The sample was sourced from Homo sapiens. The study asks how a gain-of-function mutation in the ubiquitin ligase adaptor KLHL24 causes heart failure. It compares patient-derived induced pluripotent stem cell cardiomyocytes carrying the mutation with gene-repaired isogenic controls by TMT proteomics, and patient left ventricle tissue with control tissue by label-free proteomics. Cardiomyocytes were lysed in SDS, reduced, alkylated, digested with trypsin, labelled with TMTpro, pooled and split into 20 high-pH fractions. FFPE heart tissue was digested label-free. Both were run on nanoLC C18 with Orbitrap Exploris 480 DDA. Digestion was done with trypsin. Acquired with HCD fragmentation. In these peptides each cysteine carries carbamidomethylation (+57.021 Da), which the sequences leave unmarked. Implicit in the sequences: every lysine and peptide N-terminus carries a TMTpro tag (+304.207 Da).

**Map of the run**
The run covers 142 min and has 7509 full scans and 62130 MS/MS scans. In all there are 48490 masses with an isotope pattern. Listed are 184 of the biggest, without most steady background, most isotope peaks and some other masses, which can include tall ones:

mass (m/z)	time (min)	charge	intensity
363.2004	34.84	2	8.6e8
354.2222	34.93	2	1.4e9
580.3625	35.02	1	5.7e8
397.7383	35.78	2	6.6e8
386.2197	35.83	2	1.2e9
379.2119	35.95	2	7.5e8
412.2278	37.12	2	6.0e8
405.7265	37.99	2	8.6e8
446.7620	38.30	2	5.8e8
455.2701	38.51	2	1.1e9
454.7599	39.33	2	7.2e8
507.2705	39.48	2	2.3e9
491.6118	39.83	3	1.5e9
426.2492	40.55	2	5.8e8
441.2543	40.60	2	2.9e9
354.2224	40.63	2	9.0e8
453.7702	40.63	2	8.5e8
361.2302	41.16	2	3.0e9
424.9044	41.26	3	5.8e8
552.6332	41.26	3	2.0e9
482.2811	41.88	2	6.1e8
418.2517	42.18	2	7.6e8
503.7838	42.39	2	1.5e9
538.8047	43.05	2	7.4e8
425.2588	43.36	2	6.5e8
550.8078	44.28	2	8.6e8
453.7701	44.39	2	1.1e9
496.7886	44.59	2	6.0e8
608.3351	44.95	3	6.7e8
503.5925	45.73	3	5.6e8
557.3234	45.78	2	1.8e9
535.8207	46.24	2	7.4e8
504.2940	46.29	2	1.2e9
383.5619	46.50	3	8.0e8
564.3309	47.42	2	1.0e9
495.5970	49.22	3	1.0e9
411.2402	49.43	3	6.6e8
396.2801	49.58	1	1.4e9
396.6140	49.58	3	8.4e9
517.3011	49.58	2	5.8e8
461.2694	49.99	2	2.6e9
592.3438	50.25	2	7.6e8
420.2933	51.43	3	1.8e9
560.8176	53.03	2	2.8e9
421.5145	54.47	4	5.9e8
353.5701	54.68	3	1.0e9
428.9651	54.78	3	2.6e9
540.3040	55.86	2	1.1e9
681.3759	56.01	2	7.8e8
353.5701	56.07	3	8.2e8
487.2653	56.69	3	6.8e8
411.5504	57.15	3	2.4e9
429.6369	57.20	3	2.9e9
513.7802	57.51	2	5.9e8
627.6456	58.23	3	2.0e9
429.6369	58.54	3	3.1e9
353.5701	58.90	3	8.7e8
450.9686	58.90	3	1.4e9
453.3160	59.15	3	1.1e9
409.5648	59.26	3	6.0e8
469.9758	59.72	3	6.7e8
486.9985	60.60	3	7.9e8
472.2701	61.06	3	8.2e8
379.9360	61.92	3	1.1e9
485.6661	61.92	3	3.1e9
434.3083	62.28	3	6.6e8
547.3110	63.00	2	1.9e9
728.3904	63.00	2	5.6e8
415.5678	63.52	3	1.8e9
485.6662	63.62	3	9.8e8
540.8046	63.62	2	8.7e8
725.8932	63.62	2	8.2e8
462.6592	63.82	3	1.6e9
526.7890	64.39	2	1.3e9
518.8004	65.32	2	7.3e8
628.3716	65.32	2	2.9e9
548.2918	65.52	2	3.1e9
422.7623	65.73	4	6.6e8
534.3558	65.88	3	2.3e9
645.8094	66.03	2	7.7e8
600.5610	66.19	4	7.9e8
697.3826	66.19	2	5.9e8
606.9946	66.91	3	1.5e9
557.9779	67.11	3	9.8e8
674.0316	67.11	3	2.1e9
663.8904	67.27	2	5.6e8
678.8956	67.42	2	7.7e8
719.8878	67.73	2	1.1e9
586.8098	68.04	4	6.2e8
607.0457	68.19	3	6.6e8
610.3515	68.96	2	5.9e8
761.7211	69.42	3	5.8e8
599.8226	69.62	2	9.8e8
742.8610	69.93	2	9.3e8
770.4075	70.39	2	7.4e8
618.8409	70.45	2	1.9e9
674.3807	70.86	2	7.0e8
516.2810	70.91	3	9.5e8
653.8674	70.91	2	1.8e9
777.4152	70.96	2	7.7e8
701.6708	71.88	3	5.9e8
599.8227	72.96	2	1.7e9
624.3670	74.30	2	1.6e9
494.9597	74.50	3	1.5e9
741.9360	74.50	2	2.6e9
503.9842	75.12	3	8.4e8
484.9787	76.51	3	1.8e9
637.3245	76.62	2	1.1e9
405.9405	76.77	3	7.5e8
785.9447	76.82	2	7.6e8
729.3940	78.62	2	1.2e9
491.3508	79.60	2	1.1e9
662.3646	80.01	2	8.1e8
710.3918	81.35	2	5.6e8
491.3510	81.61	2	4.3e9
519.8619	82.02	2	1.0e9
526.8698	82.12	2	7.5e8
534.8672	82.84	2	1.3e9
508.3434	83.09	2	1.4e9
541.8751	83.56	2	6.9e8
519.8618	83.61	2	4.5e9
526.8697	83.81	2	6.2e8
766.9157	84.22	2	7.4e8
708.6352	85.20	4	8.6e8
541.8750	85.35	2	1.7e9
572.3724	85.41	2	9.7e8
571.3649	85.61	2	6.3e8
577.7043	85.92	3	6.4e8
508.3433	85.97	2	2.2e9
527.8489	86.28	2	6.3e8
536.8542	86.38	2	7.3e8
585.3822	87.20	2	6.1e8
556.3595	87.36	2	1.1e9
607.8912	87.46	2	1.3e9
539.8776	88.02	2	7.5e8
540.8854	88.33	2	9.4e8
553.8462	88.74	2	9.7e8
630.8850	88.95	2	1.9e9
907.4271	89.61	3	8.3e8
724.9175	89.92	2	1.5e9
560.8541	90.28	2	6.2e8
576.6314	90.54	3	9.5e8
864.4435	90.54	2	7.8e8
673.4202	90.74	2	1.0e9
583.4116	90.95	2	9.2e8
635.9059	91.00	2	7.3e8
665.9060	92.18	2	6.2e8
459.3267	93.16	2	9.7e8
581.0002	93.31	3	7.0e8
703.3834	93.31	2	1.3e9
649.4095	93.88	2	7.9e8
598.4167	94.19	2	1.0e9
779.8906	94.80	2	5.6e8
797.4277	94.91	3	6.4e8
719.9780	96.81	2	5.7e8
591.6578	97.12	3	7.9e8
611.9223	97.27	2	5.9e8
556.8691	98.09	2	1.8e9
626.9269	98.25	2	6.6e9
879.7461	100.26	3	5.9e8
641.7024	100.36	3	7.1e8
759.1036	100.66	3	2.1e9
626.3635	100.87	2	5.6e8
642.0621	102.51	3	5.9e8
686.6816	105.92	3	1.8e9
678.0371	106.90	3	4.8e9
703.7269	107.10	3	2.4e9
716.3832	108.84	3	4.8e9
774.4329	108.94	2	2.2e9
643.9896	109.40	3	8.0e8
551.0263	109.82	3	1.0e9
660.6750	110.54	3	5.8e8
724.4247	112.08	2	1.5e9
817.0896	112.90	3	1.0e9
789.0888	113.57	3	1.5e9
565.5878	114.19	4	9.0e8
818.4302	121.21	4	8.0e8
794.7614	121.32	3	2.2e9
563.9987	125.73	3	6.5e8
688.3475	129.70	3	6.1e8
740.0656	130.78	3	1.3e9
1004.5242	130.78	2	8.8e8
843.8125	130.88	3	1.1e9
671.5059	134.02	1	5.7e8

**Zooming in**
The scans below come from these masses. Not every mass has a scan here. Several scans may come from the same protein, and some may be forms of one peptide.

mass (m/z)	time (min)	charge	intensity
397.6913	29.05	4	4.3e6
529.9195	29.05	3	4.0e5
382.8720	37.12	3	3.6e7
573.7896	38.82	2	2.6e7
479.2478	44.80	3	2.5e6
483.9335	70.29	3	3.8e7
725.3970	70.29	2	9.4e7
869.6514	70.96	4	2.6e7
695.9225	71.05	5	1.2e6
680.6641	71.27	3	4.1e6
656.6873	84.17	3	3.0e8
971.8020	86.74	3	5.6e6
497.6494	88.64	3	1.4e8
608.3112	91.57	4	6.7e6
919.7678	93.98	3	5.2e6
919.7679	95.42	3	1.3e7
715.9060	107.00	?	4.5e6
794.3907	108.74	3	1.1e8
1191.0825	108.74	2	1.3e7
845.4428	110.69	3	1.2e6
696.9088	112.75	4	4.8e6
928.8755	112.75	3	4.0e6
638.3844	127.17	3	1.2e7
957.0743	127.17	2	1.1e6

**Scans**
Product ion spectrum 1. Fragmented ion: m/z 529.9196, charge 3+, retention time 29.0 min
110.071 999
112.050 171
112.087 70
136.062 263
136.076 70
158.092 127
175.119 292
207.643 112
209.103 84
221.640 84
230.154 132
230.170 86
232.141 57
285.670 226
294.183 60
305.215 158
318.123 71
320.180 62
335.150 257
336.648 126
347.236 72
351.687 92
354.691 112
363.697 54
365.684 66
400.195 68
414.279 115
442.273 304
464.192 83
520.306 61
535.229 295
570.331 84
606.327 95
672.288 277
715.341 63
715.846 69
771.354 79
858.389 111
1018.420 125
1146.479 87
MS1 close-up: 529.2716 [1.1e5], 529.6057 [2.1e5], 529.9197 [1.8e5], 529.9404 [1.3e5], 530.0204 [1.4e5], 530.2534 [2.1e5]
Candidate sequences:
- HQCSVHAECR (very high)
Fragment matches:
110.071 → imm H
112.087 → imm R-NH3
158.092 → y(1)-NH3
175.119 → y(1)
209.103 → int. HA
221.640 → b(1)^2
285.670 → b(2)^2
305.215 → intact tag
318.123 → y(2)-NH3
335.150 → y(2)
336.648 → y(5)^2
365.684 → b(3)^2
400.195 → b(4)-H2O^2
414.279 → a(1)
442.273 → b(1)
464.192 → y(3)
535.229 → y(4)
570.331 → b(2)
672.288 → y(5)
771.354 → y(6)
858.389 → y(7)
1018.420 → y(8)
1146.479 → y(9)

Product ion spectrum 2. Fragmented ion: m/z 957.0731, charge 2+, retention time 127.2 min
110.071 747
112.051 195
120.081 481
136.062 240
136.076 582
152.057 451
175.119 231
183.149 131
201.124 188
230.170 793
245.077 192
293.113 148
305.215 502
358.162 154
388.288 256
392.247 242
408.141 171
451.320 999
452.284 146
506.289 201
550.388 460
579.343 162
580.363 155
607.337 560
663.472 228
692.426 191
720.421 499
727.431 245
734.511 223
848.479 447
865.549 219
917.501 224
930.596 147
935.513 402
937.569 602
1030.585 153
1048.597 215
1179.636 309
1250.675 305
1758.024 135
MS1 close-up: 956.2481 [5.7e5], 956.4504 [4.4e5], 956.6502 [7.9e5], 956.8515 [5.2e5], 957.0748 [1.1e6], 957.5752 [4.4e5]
Candidate sequences:
- SNTIQSIMAIVK (very high)
Fragment matches:
201.124 → int. SI
305.215 → intact tag
392.247 → b(1)
451.320 → y(1)
506.289 → b(2)
550.388 → y(2)
579.343 → a(3)
607.337 → b(3)
663.472 → y(3)
692.426 → a(4)
720.421 → b(4)
734.511 → y(4)
848.479 → b(5)
865.549 → y(5)
917.501 → b(6)-H2O
935.513 → b(6)
1030.585 → b(7)-H2O
1048.597 → b(7)
1179.636 → b(8)
1250.675 → b(9)

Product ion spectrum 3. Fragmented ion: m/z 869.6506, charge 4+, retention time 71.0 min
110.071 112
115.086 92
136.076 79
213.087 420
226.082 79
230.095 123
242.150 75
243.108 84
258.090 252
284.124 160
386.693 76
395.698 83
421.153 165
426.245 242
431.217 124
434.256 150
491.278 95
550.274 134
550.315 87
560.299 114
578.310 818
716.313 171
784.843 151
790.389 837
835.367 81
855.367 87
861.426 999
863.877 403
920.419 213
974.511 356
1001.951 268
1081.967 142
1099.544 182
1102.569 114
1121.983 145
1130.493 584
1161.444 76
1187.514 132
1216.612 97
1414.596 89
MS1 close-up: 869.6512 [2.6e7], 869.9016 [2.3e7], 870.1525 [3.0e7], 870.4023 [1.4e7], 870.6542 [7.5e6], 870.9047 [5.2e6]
Candidate sequences:
- EGSPDALQNPCYIGTHGCDTNAACRPGPR (very high)
Fragment matches:
110.071 → imm H
136.076 → imm Y
213.087 → int. PD
230.095 → int. PC-CO
242.150 → int. LQ
243.108 → int. QN
258.090 → int. PC
284.124 → int. PDA
421.153 → int. PCY
426.245 → y(4)
434.256 → b(1)
491.278 → b(2)
550.274 → y(10)^2
550.315 → a(3)
560.299 → b(3)-H2O
578.310 → b(3)
716.313 → y(13)^2
784.843 → y(14)^2
790.389 → b(5)
835.367 → y(15)^2
855.367 → y(16)-NH3^2
861.426 → b(6)
863.877 → y(16)^2
920.419 → y(17)^2
974.511 → b(7)
1001.951 → y(18)^2
1081.967 → y(19)^2
1099.544 → y(10)
1102.569 → b(8)
1121.983 → y(20)-NH3^2
1130.493 → y(20)^2
1187.514 → y(21)^2
1216.612 → b(9)
1414.596 → y(13)-NH3

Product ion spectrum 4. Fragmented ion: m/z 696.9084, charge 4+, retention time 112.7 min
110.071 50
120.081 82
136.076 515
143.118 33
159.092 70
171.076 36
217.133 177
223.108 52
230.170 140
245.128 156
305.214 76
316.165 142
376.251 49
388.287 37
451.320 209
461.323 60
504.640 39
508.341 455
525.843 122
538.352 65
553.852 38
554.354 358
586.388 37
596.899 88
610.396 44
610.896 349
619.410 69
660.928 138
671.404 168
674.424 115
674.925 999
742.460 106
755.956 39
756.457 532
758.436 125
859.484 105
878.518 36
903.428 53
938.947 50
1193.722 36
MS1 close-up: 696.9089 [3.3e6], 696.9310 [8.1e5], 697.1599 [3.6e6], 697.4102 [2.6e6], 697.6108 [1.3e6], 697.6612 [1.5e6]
Candidate sequences:
- KALEGLQYPFAVTSYGK (very high)
Fragment matches:
120.081 → imm F
136.076 → imm Y
217.133 → int. PF-CO
245.128 → int. PF
305.214 → intact tag
316.165 → int. PFA
451.320 → y(1)
461.323 → b(3)^2
508.341 → y(2)
525.843 → b(4)^2
554.354 → b(5)^2
610.896 → b(6)^2
671.404 → y(3)
674.925 → b(7)^2
756.457 → b(8)^2
758.436 → y(4)
859.484 → y(5)
878.518 → b(10)^2

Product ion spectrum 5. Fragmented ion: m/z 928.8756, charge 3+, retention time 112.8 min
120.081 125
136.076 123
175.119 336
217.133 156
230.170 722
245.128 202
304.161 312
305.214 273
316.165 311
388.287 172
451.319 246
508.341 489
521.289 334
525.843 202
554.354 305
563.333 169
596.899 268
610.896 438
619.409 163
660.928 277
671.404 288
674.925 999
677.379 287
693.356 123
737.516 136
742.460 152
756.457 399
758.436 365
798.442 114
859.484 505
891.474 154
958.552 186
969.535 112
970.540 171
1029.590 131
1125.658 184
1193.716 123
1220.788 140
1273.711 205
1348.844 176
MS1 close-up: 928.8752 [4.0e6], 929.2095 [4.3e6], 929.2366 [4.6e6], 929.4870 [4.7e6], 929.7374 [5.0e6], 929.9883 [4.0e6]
Same neutral mass as scan 4, in a different charge state and at about the same time. Recurring here: that scan's b(6)^2, b(7)^2, b(8)^2, y(1), y(2), y(3), y(4) and y(5).
Candidate sequences:
- KALEGLQYPFAVTSYGK (very high)
Fragment matches:
120.081 → imm F
136.076 → imm Y
217.133 → int. PF-CO
245.128 → int. PF
305.214 → intact tag
316.165 → int. PFA
451.319 → y(1)
508.341 → y(2)
525.843 → b(4)^2
554.354 → b(5)^2
610.896 → b(6)^2
671.404 → y(3)
674.925 → b(7)^2
737.516 → b(1)
756.457 → b(8)^2
758.436 → y(4)
859.484 → y(5)
958.552 → y(6)
1029.590 → y(7)
1220.788 → b(6)
1273.711 → y(9)
1348.844 → b(7)

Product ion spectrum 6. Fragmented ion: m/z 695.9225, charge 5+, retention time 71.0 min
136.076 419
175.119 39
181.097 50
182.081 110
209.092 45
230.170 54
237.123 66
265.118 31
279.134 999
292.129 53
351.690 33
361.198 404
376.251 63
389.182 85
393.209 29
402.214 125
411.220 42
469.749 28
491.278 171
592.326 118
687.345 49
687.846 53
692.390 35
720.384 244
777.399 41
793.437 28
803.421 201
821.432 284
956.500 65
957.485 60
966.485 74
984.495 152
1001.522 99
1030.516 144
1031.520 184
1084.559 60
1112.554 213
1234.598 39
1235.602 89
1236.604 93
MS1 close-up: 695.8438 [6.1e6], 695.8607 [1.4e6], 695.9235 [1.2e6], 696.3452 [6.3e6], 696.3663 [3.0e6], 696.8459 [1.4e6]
Candidate sequences:
- EGSPDALQNPCYIGTHGCDTNAACRPGPR (low)
Fragment matches:
136.076 → imm Y
175.119 → y(1)
491.278 → b(2)
956.500 → b(7)-H2O
1084.559 → b(8)-H2O

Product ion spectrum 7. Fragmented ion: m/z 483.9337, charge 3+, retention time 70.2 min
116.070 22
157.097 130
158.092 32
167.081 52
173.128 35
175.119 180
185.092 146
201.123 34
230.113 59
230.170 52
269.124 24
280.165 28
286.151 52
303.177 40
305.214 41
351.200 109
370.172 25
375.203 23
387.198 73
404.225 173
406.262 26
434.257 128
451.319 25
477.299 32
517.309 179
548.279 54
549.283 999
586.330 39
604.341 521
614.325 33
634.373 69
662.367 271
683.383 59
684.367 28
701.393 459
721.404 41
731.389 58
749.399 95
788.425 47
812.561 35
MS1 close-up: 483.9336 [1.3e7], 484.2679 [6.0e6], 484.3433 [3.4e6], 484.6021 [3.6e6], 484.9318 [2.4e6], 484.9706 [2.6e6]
Candidate sequences:
- EDLSPSITQR (very high)
Fragment matches:
157.097 → int. SP-CO
158.092 → y(1)-NH3
167.081 → int. SP-H2O
173.128 → int. LS-CO
175.119 → y(1)
185.092 → int. SP
201.123 → int. LS
230.113 → int. TQ
286.151 → y(2)-NH3
303.177 → y(2)
305.214 → intact tag
351.200 → y(6)^2
387.198 → y(3)-NH3
404.225 → y(3)
406.262 → a(1)
434.257 → b(1)
517.309 → y(4)
549.283 → b(2)
586.330 → y(5)-H2O
604.341 → y(5)
634.373 → a(3)
662.367 → b(3)
683.383 → y(6)-H2O
684.367 → y(6)-NH3
701.393 → y(6)
721.404 → a(4)
731.389 → b(4)-H2O
749.399 → b(4)
788.425 → y(7)

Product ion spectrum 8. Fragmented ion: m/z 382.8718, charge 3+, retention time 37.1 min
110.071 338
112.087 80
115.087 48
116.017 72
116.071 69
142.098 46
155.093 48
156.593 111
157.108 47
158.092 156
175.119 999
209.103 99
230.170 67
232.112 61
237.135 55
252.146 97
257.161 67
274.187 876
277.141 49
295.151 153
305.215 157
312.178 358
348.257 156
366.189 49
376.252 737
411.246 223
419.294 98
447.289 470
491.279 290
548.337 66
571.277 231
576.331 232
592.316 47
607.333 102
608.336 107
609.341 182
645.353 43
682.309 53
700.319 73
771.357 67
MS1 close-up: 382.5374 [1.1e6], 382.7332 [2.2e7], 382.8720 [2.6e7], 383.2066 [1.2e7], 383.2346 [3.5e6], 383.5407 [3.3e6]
Candidate sequences:
- AAECVHR (very high)
Fragment matches:
110.071 → imm H
112.087 → imm R-NH3
156.593 → y(2)^2
157.108 → y(1)-H2O
158.092 → y(1)-NH3
175.119 → y(1)
237.135 → int. VH
295.151 → y(2)-NH3
305.215 → intact tag
312.178 → y(2)
348.257 → a(1)
376.252 → b(1)
411.246 → y(3)
419.294 → a(2)
447.289 → b(2)
548.337 → a(3)
571.277 → y(4)
576.331 → b(3)
682.309 → y(5)-H2O
700.319 → y(5)
771.357 → y(6)

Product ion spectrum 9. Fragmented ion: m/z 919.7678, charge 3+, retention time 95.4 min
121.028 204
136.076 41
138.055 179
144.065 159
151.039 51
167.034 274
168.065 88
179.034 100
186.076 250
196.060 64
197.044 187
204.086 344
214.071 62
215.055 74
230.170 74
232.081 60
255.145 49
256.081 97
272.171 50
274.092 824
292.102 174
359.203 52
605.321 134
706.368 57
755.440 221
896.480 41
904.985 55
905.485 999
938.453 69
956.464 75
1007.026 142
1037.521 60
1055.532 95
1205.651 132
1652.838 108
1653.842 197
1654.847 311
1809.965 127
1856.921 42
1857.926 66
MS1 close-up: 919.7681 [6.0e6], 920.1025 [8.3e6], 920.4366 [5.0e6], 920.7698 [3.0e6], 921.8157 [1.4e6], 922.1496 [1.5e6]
Candidate sequences:
- GGADTYSVPSVLSPR plus O-linked sugar of composition HexNAc1Hex1NeuAc2 (+947.323 Da), site not determined (high)
Fragment matches:
136.076 → imm Y
138.055 → HexNAc fragment
144.065 → HexNAc fragment
168.065 → HexNAc-2H2O
186.076 → HexNAc-H2O
204.086 → HexNAc
255.145 → y(2)-NH3
272.171 → y(2)
274.092 → NeuAc-H2O
292.102 → NeuAc
359.203 → y(3)
605.321 → b(4)
706.368 → b(5)
755.440 → y(7)
905.485 → Y0^2
938.453 → b(7)-H2O
956.464 → b(7)
1007.026 → Y1^2
1037.521 → b(8)-H2O
1055.532 → b(8)
1205.651 → y(11)
1809.965 → Y0

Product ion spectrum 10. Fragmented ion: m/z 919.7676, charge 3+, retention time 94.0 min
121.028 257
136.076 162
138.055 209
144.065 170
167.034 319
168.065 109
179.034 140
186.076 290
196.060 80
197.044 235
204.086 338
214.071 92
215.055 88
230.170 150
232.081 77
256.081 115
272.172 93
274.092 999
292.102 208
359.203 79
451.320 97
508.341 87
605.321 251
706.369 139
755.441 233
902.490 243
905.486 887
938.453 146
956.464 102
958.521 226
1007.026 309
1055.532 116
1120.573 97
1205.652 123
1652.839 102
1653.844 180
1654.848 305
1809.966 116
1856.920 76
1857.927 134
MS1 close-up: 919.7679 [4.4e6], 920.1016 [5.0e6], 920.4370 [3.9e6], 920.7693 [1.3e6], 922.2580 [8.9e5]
Candidate sequences:
- GGADTYSVPSVLSPR and O-linked sugar of composition HexNAc1Hex1NeuAc2 (+947.323 Da), position not fixed by the fragments (high)
Fragment matches:
136.076 → imm Y
138.055 → HexNAc fragment
144.065 → HexNAc fragment
168.065 → HexNAc-2H2O
186.076 → HexNAc-H2O
204.086 → HexNAc
272.172 → y(2)
274.092 → NeuAc-H2O
292.102 → NeuAc
359.203 → y(3)
605.321 → b(4)
706.369 → b(5)
755.441 → y(7)
905.486 → Y0^2
938.453 → b(7)-H2O
956.464 → b(7)
1007.026 → Y1^2
1055.532 → b(8)
1205.652 → y(11)
1809.966 → Y0

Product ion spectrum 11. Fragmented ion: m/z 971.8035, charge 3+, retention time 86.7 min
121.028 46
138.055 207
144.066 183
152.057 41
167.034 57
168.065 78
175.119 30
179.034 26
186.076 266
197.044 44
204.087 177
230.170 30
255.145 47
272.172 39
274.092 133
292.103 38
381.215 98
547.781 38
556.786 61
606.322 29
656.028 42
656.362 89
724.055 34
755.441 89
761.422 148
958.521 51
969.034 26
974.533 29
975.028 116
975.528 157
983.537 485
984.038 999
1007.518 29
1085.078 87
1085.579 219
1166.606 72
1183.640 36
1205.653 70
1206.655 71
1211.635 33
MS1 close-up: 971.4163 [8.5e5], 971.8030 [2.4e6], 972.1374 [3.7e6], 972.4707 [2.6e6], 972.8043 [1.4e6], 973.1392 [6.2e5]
Candidate sequences: unidentified

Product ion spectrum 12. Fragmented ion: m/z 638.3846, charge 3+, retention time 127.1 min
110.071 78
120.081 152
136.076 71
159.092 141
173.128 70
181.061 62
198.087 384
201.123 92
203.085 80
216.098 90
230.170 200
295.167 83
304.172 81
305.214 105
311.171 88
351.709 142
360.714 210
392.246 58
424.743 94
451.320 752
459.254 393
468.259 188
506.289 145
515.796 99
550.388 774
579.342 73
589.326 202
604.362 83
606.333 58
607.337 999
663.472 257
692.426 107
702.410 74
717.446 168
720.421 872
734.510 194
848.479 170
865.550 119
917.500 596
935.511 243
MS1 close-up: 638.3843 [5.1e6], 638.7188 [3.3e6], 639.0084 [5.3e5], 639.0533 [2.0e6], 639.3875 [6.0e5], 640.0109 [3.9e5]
The same neutral mass as scan 2, in a different charge state and at about the same time. Recurring here: scan 2's b(4), b(5), b(6), y(1), y(2), y(3), y(4) and y(5).
Candidate sequences:
- SNTIQSIMAIVK (very high)
Fragment matches:
173.128 → int. SI-CO
198.087 → int. NT-H2O
201.123 → int. SI
203.085 → int. MA
216.098 → int. NT
305.214 → intact tag
392.246 → b(1)
451.320 → y(1)
506.289 → b(2)
550.388 → y(2)
579.342 → a(3)
589.326 → b(3)-H2O
607.337 → b(3)
663.472 → y(3)
692.426 → a(4)
702.410 → b(4)-H2O
720.421 → b(4)
734.510 → y(4)
848.479 → b(5)
865.550 → y(5)
917.500 → b(6)-H2O
935.511 → b(6)

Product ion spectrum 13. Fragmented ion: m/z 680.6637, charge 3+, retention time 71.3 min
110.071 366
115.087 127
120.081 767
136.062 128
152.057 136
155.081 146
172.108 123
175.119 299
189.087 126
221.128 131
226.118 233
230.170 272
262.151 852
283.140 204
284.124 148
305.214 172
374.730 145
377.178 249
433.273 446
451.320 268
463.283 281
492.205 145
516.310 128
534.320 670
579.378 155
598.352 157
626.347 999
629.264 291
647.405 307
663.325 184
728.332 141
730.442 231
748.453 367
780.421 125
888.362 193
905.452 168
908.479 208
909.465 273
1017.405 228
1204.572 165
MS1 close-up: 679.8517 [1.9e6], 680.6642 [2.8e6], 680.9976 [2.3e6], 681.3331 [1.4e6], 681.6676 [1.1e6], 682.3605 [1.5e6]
Candidate sequences:
- QTITFQECVHDDSR (very high)
Fragment matches:
110.071 → imm H
120.081 → imm F
175.119 → y(1)
262.151 → y(2)
305.214 → intact tag
377.178 → y(3)
433.273 → b(1)
492.205 → y(4)
516.310 → b(2)-H2O
534.320 → b(2)
629.264 → y(5)
647.405 → b(3)
728.332 → y(6)
730.442 → b(4)-H2O
748.453 → b(4)
888.362 → y(7)
1017.405 → y(8)

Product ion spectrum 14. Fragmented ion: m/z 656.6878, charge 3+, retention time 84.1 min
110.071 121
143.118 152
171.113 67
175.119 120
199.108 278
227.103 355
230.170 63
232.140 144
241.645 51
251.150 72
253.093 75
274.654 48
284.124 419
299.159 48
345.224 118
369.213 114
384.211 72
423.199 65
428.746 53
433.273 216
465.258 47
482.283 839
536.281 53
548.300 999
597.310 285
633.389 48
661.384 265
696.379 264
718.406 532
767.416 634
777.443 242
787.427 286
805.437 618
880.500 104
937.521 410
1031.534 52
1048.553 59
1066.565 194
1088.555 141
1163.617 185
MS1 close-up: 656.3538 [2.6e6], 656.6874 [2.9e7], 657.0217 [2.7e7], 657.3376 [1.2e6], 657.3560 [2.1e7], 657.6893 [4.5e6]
Candidate sequences:
- QDLGSPEGIAVDHLGR (very high)
Fragment matches:
110.071 → imm H
143.118 → int. LG-CO
171.113 → int. LG
175.119 → y(1)
199.108 → int. PE-CO
227.103 → int. PE
232.140 → y(2)
241.645 → y(4)^2
251.150 → int. HL
253.093 → int. DH
284.124 → int. PEG
299.159 → y(5)^2
345.224 → y(3)
384.211 → y(7)^2
423.199 → int. AVDH
433.273 → b(1)
465.258 → y(4)-NH3
482.283 → y(4)
548.300 → b(2)
597.310 → y(5)
633.389 → a(3)
661.384 → b(3)
696.379 → y(6)
718.406 → b(4)
767.416 → y(7)
777.443 → a(5)
787.427 → b(5)-H2O
805.437 → b(5)
880.500 → y(8)
937.521 → y(9)
1031.534 → b(7)
1048.553 → y(10)-H2O
1066.565 → y(10)
1088.555 → b(8)
1163.617 → y(11)

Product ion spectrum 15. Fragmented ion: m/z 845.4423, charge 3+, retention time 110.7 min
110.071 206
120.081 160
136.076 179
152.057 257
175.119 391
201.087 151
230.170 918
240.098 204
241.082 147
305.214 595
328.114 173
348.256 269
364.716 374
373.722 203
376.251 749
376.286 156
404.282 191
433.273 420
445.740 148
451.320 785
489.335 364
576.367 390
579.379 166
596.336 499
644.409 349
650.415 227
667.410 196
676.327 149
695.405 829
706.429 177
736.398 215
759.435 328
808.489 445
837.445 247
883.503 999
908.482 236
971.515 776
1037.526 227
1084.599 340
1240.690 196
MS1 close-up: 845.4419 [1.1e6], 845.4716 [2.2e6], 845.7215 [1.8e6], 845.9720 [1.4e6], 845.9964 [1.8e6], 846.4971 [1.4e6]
Candidate sequences:
- ALSCTAEEQGVLPDDLSGVIR (very high)
Fragment matches:
175.119 → y(1)
305.214 → intact tag
328.114 → int. PDD
348.256 → a(1)
376.251 → b(1)
489.335 → b(2)
576.367 → b(3)
644.409 → y(6)
736.398 → b(4)
759.435 → y(7)
837.445 → b(5)
908.482 → b(6)
971.515 → y(9)
1037.526 → b(7)
1084.599 → y(10)
1240.690 → y(12)

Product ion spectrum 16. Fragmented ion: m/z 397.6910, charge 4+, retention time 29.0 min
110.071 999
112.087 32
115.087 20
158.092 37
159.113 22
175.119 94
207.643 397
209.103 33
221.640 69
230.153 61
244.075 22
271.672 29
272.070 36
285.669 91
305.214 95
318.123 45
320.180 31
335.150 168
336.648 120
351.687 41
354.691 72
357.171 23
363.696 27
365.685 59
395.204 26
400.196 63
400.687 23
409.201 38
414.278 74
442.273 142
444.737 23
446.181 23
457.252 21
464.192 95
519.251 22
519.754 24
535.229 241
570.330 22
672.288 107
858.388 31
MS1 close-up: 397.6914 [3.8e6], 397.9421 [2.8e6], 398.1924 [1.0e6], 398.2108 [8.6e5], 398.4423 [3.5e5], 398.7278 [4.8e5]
Same neutral mass as scan 1, at another charge and at about the same time. The peaks in common include that scan's b(3)^2, y(1), y(2), y(3), y(4), y(5), y(5)^2 and y(7).
Candidate sequences:
- HQCSVHAECR (very high)
Fragment matches:
110.071 → imm H
112.087 → imm R-NH3
158.092 → y(1)-NH3
175.119 → y(1)
209.103 → int. HA
221.640 → b(1)^2
285.669 → b(2)^2
305.214 → intact tag
318.123 → y(2)-NH3
335.150 → y(2)
336.648 → y(5)^2
357.171 → b(3)-NH3^2
365.685 → b(3)^2
395.204 → int. SVHA
400.196 → b(4)-H2O^2
400.687 → b(4)-NH3^2
409.201 → b(4)^2
414.278 → a(1)
442.273 → b(1)
446.181 → y(3)-H2O
464.192 → y(3)
535.229 → y(4)
570.330 → b(2)
672.288 → y(5)
858.388 → y(7)

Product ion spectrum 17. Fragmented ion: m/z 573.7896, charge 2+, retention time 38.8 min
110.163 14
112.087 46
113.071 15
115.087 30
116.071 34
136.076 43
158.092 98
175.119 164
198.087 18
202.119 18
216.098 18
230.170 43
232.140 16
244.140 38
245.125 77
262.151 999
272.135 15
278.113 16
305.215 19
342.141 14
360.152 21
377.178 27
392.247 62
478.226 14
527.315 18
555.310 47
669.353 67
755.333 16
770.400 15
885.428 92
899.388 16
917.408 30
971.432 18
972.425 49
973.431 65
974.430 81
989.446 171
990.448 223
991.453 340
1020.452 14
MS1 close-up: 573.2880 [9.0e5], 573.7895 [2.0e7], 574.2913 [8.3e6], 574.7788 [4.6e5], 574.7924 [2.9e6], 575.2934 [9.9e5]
Candidate sequences:
- SYNTDSR (very high)
Fragment matches:
112.087 → imm R-NH3
136.076 → imm Y
158.092 → y(1)-NH3
175.119 → y(1)
198.087 → int. NT-H2O
216.098 → int. NT
244.140 → y(2)-H2O
245.125 → y(2)-NH3
262.151 → y(2)
278.113 → int. YN
305.215 → intact tag
360.152 → y(3)-NH3
377.178 → y(3)
392.247 → b(1)
478.226 → y(4)
527.315 → a(2)
555.310 → b(2)
669.353 → b(3)
755.333 → y(6)
770.400 → b(4)
885.428 → b(5)

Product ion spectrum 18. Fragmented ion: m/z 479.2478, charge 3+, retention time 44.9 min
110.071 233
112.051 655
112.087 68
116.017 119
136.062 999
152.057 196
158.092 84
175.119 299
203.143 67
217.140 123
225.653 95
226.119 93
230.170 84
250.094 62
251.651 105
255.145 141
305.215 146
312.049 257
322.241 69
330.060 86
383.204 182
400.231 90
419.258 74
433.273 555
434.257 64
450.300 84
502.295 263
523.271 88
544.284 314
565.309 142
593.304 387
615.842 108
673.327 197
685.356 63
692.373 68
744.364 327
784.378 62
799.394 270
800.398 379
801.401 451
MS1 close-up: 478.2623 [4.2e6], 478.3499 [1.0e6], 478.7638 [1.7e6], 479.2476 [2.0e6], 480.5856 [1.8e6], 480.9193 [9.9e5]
Candidate sequences:
- QCVAEGSPQR (very high)
Fragment matches:
112.087 → imm R-NH3
158.092 → y(1)-NH3
175.119 → y(1)
305.215 → intact tag
383.204 → y(3)-NH3
400.231 → y(3)
433.273 → b(1)
544.284 → y(5)
565.309 → a(2)
593.304 → b(2)
673.327 → y(6)
692.373 → b(3)
744.364 → y(7)

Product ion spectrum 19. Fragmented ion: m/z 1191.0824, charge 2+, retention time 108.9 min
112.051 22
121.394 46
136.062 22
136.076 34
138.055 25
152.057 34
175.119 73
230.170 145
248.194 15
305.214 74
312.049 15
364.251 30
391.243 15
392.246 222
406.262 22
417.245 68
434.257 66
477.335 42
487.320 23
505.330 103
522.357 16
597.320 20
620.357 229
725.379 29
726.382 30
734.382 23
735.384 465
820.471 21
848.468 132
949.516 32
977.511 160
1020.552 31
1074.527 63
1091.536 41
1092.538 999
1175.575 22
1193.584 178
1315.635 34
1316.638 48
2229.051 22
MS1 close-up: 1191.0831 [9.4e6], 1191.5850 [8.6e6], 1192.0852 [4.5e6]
Candidate sequences:
- EYQLNDSAAYYLNDLER (high)
Fragment matches:
136.076 → imm Y
175.119 → y(1)
305.214 → intact tag
406.262 → a(1)
417.245 → y(3)
434.257 → b(1)
597.320 → b(2)
725.379 → b(3)

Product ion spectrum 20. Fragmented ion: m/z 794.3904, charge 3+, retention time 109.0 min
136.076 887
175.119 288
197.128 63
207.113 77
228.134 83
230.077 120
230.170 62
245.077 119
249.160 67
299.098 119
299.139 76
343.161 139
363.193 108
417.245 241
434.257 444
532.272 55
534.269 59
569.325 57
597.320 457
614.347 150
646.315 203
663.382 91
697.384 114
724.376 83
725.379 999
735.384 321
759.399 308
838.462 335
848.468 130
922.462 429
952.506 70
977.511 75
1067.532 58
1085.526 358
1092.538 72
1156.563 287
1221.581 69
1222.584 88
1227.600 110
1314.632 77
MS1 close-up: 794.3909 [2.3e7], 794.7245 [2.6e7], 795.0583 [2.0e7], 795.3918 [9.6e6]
The same neutral mass as scan 19, in a different charge state and at about the same time. Recurring here: scan 19's b(1), b(2), b(3), y(1) and y(3).
Candidate sequences:
- EYQLNDSAAYYLNDLER (very high)
Fragment matches:
136.076 → imm Y
175.119 → y(1)
228.134 → int. LN
230.077 → int. ND
343.161 → int. LND
417.245 → y(3)
434.257 → b(1)
532.272 → y(4)
569.325 → a(2)
597.320 → b(2)
646.315 → y(5)
697.384 → a(3)
725.379 → b(3)
759.399 → y(6)
838.462 → b(4)
922.462 → y(7)
952.506 → b(5)
1067.532 → b(6)
1085.526 → y(8)
1156.563 → y(9)
1227.600 → y(10)
1314.632 → y(11)

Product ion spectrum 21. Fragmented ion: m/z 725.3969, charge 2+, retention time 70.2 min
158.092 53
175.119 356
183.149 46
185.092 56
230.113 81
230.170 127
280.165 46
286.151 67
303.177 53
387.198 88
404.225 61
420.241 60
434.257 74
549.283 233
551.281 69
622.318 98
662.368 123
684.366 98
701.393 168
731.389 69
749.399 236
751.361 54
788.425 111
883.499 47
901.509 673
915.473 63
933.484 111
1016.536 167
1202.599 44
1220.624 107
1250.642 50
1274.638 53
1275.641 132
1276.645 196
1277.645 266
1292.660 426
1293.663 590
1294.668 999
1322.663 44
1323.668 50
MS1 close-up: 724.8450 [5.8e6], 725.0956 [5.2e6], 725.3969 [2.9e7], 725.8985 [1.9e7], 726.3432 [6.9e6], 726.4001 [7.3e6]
The same neutral mass as scan 7, in a different charge state and at about the same time. Recurring here: that scan's b(2), b(3), b(4), y(1), y(2), y(3), y(6) and y(7).
Candidate sequences:
- EDLSPSITQR (very high)
Fragment matches:
158.092 → y(1)-NH3
175.119 → y(1)
185.092 → int. SP
230.113 → int. TQ
286.151 → y(2)-NH3
303.177 → y(2)
387.198 → y(3)-NH3
404.225 → y(3)
434.257 → b(1)
549.283 → b(2)
662.368 → b(3)
684.366 → y(6)-NH3
701.393 → y(6)
731.389 → b(4)-H2O
749.399 → b(4)
788.425 → y(7)
883.499 → y(8)-H2O
901.509 → y(8)
915.473 → b(6)-H2O
933.484 → b(6)
1016.536 → y(9)

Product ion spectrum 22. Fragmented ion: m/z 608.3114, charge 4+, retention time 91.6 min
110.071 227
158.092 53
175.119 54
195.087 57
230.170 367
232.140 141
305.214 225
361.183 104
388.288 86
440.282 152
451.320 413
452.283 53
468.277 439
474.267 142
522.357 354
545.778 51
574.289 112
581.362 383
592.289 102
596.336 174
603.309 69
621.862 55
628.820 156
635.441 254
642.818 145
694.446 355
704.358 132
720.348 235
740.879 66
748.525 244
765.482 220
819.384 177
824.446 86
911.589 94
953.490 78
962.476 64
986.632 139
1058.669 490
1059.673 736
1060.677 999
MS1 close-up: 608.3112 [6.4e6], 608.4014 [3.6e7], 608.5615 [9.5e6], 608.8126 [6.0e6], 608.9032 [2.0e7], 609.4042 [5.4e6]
Candidate sequences:
- FSGIDEHGHLTIDTELEGR (very high)
Fragment matches:
110.071 → imm H
158.092 → y(1)-NH3
175.119 → y(1)
232.140 → y(2)
305.214 → intact tag
361.183 → y(3)
452.283 → b(1)
474.267 → y(4)
545.778 → b(7)^2
574.289 → b(8)^2
596.336 → b(3)
603.309 → y(5)
642.818 → b(9)^2
704.358 → y(6)
740.879 → b(11)-H2O^2
819.384 → y(7)
824.446 → b(5)
953.490 → b(6)

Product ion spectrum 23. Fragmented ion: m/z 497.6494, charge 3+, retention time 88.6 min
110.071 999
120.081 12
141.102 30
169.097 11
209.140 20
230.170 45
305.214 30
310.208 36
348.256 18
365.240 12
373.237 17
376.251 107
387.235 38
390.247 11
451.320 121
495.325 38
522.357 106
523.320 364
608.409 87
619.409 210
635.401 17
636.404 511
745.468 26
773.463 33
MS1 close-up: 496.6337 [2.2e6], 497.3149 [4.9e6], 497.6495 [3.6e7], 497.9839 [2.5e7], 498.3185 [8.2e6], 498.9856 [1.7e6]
Candidate sequences:
- AFLHVPAK (very high)
Fragment matches:
110.071 → imm H
120.081 → imm F
141.102 → int. PA-CO
169.097 → int. PA
305.214 → intact tag
310.208 → y(3)^2
348.256 → a(1)
376.251 → b(1)
387.235 → b(4)^2
451.320 → y(1)
495.325 → a(2)
522.357 → y(2)
523.320 → b(2)
608.409 → a(3)
619.409 → y(3)
636.404 → b(3)
745.468 → a(4)
773.463 → b(4)

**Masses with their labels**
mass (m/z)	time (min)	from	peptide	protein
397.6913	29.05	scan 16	HQCSVHAECR	NID1
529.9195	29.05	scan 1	HQCSVHAECR	NID1
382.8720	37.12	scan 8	AAECVHR	NID1
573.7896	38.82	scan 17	SYNTDSR	NID1
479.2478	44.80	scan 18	QCVAEGSPQR	NID1
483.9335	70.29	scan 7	EDLSPSITQR	NID1
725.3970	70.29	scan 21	EDLSPSITQR	NID1
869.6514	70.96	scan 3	EGSPDALQNPCYIGTHGCDTNAACRPGPR	NID1
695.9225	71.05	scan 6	EGSPDALQNPCYIGTHGCDTNAACRPGPR (uncertain)	NID1, if the peptide is right
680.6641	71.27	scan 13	QTITFQECVHDDSR	NID1
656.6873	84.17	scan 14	QDLGSPEGIAVDHLGR	NID1
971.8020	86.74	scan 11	unlabelled	-
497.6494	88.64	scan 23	AFLHVPAK	NID1
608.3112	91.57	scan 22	FSGIDEHGHLTIDTELEGR	NID1
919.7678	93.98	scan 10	GGADTYSVPSVLSPR, carrying O-linked sugar of composition HexNAc1Hex1NeuAc2 (+947.323 Da) at an undetermined site	NID1
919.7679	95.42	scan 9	GGADTYSVPSVLSPR plus O-linked sugar of composition HexNAc1Hex1NeuAc2 (+947.323 Da), site not determined	NID1
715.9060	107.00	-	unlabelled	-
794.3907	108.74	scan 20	EYQLNDSAAYYLNDLER	GNAI2
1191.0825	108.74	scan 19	EYQLNDSAAYYLNDLER	GNAI2
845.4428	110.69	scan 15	ALSCTAEEQGVLPDDLSGVIR	GNAI2
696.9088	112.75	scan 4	KALEGLQYPFAVTSYGK	NID1
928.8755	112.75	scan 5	KALEGLQYPFAVTSYGK	NID1
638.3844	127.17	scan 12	SNTIQSIMAIVK	GNAI2
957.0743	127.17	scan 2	SNTIQSIMAIVK	GNAI2

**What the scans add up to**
- Scans 1, 3, 4, 5, 7, 8, 9, 10, 13, 14, 16, 17, 18, 21, 22 and 23: 12 peptides of Nidogen-1 (NID1, P14543). These scans cover residues 124-140, 321-335, 381-387, 395-404, 424-433, 537-555, 611-624, 662-690, 971-978, 1018-1033 and 1145-1161 of its 1247 residues. Scan 6 may belong here too.
- Scans 2, 12, 15, 19 and 20: 3 peptides of Guanine nucleotide-binding protein G(i) subunit alpha-2 (GNAI2, P04899). These scans cover residues 75-86, 109-129 and 146-162 of its 355 residues.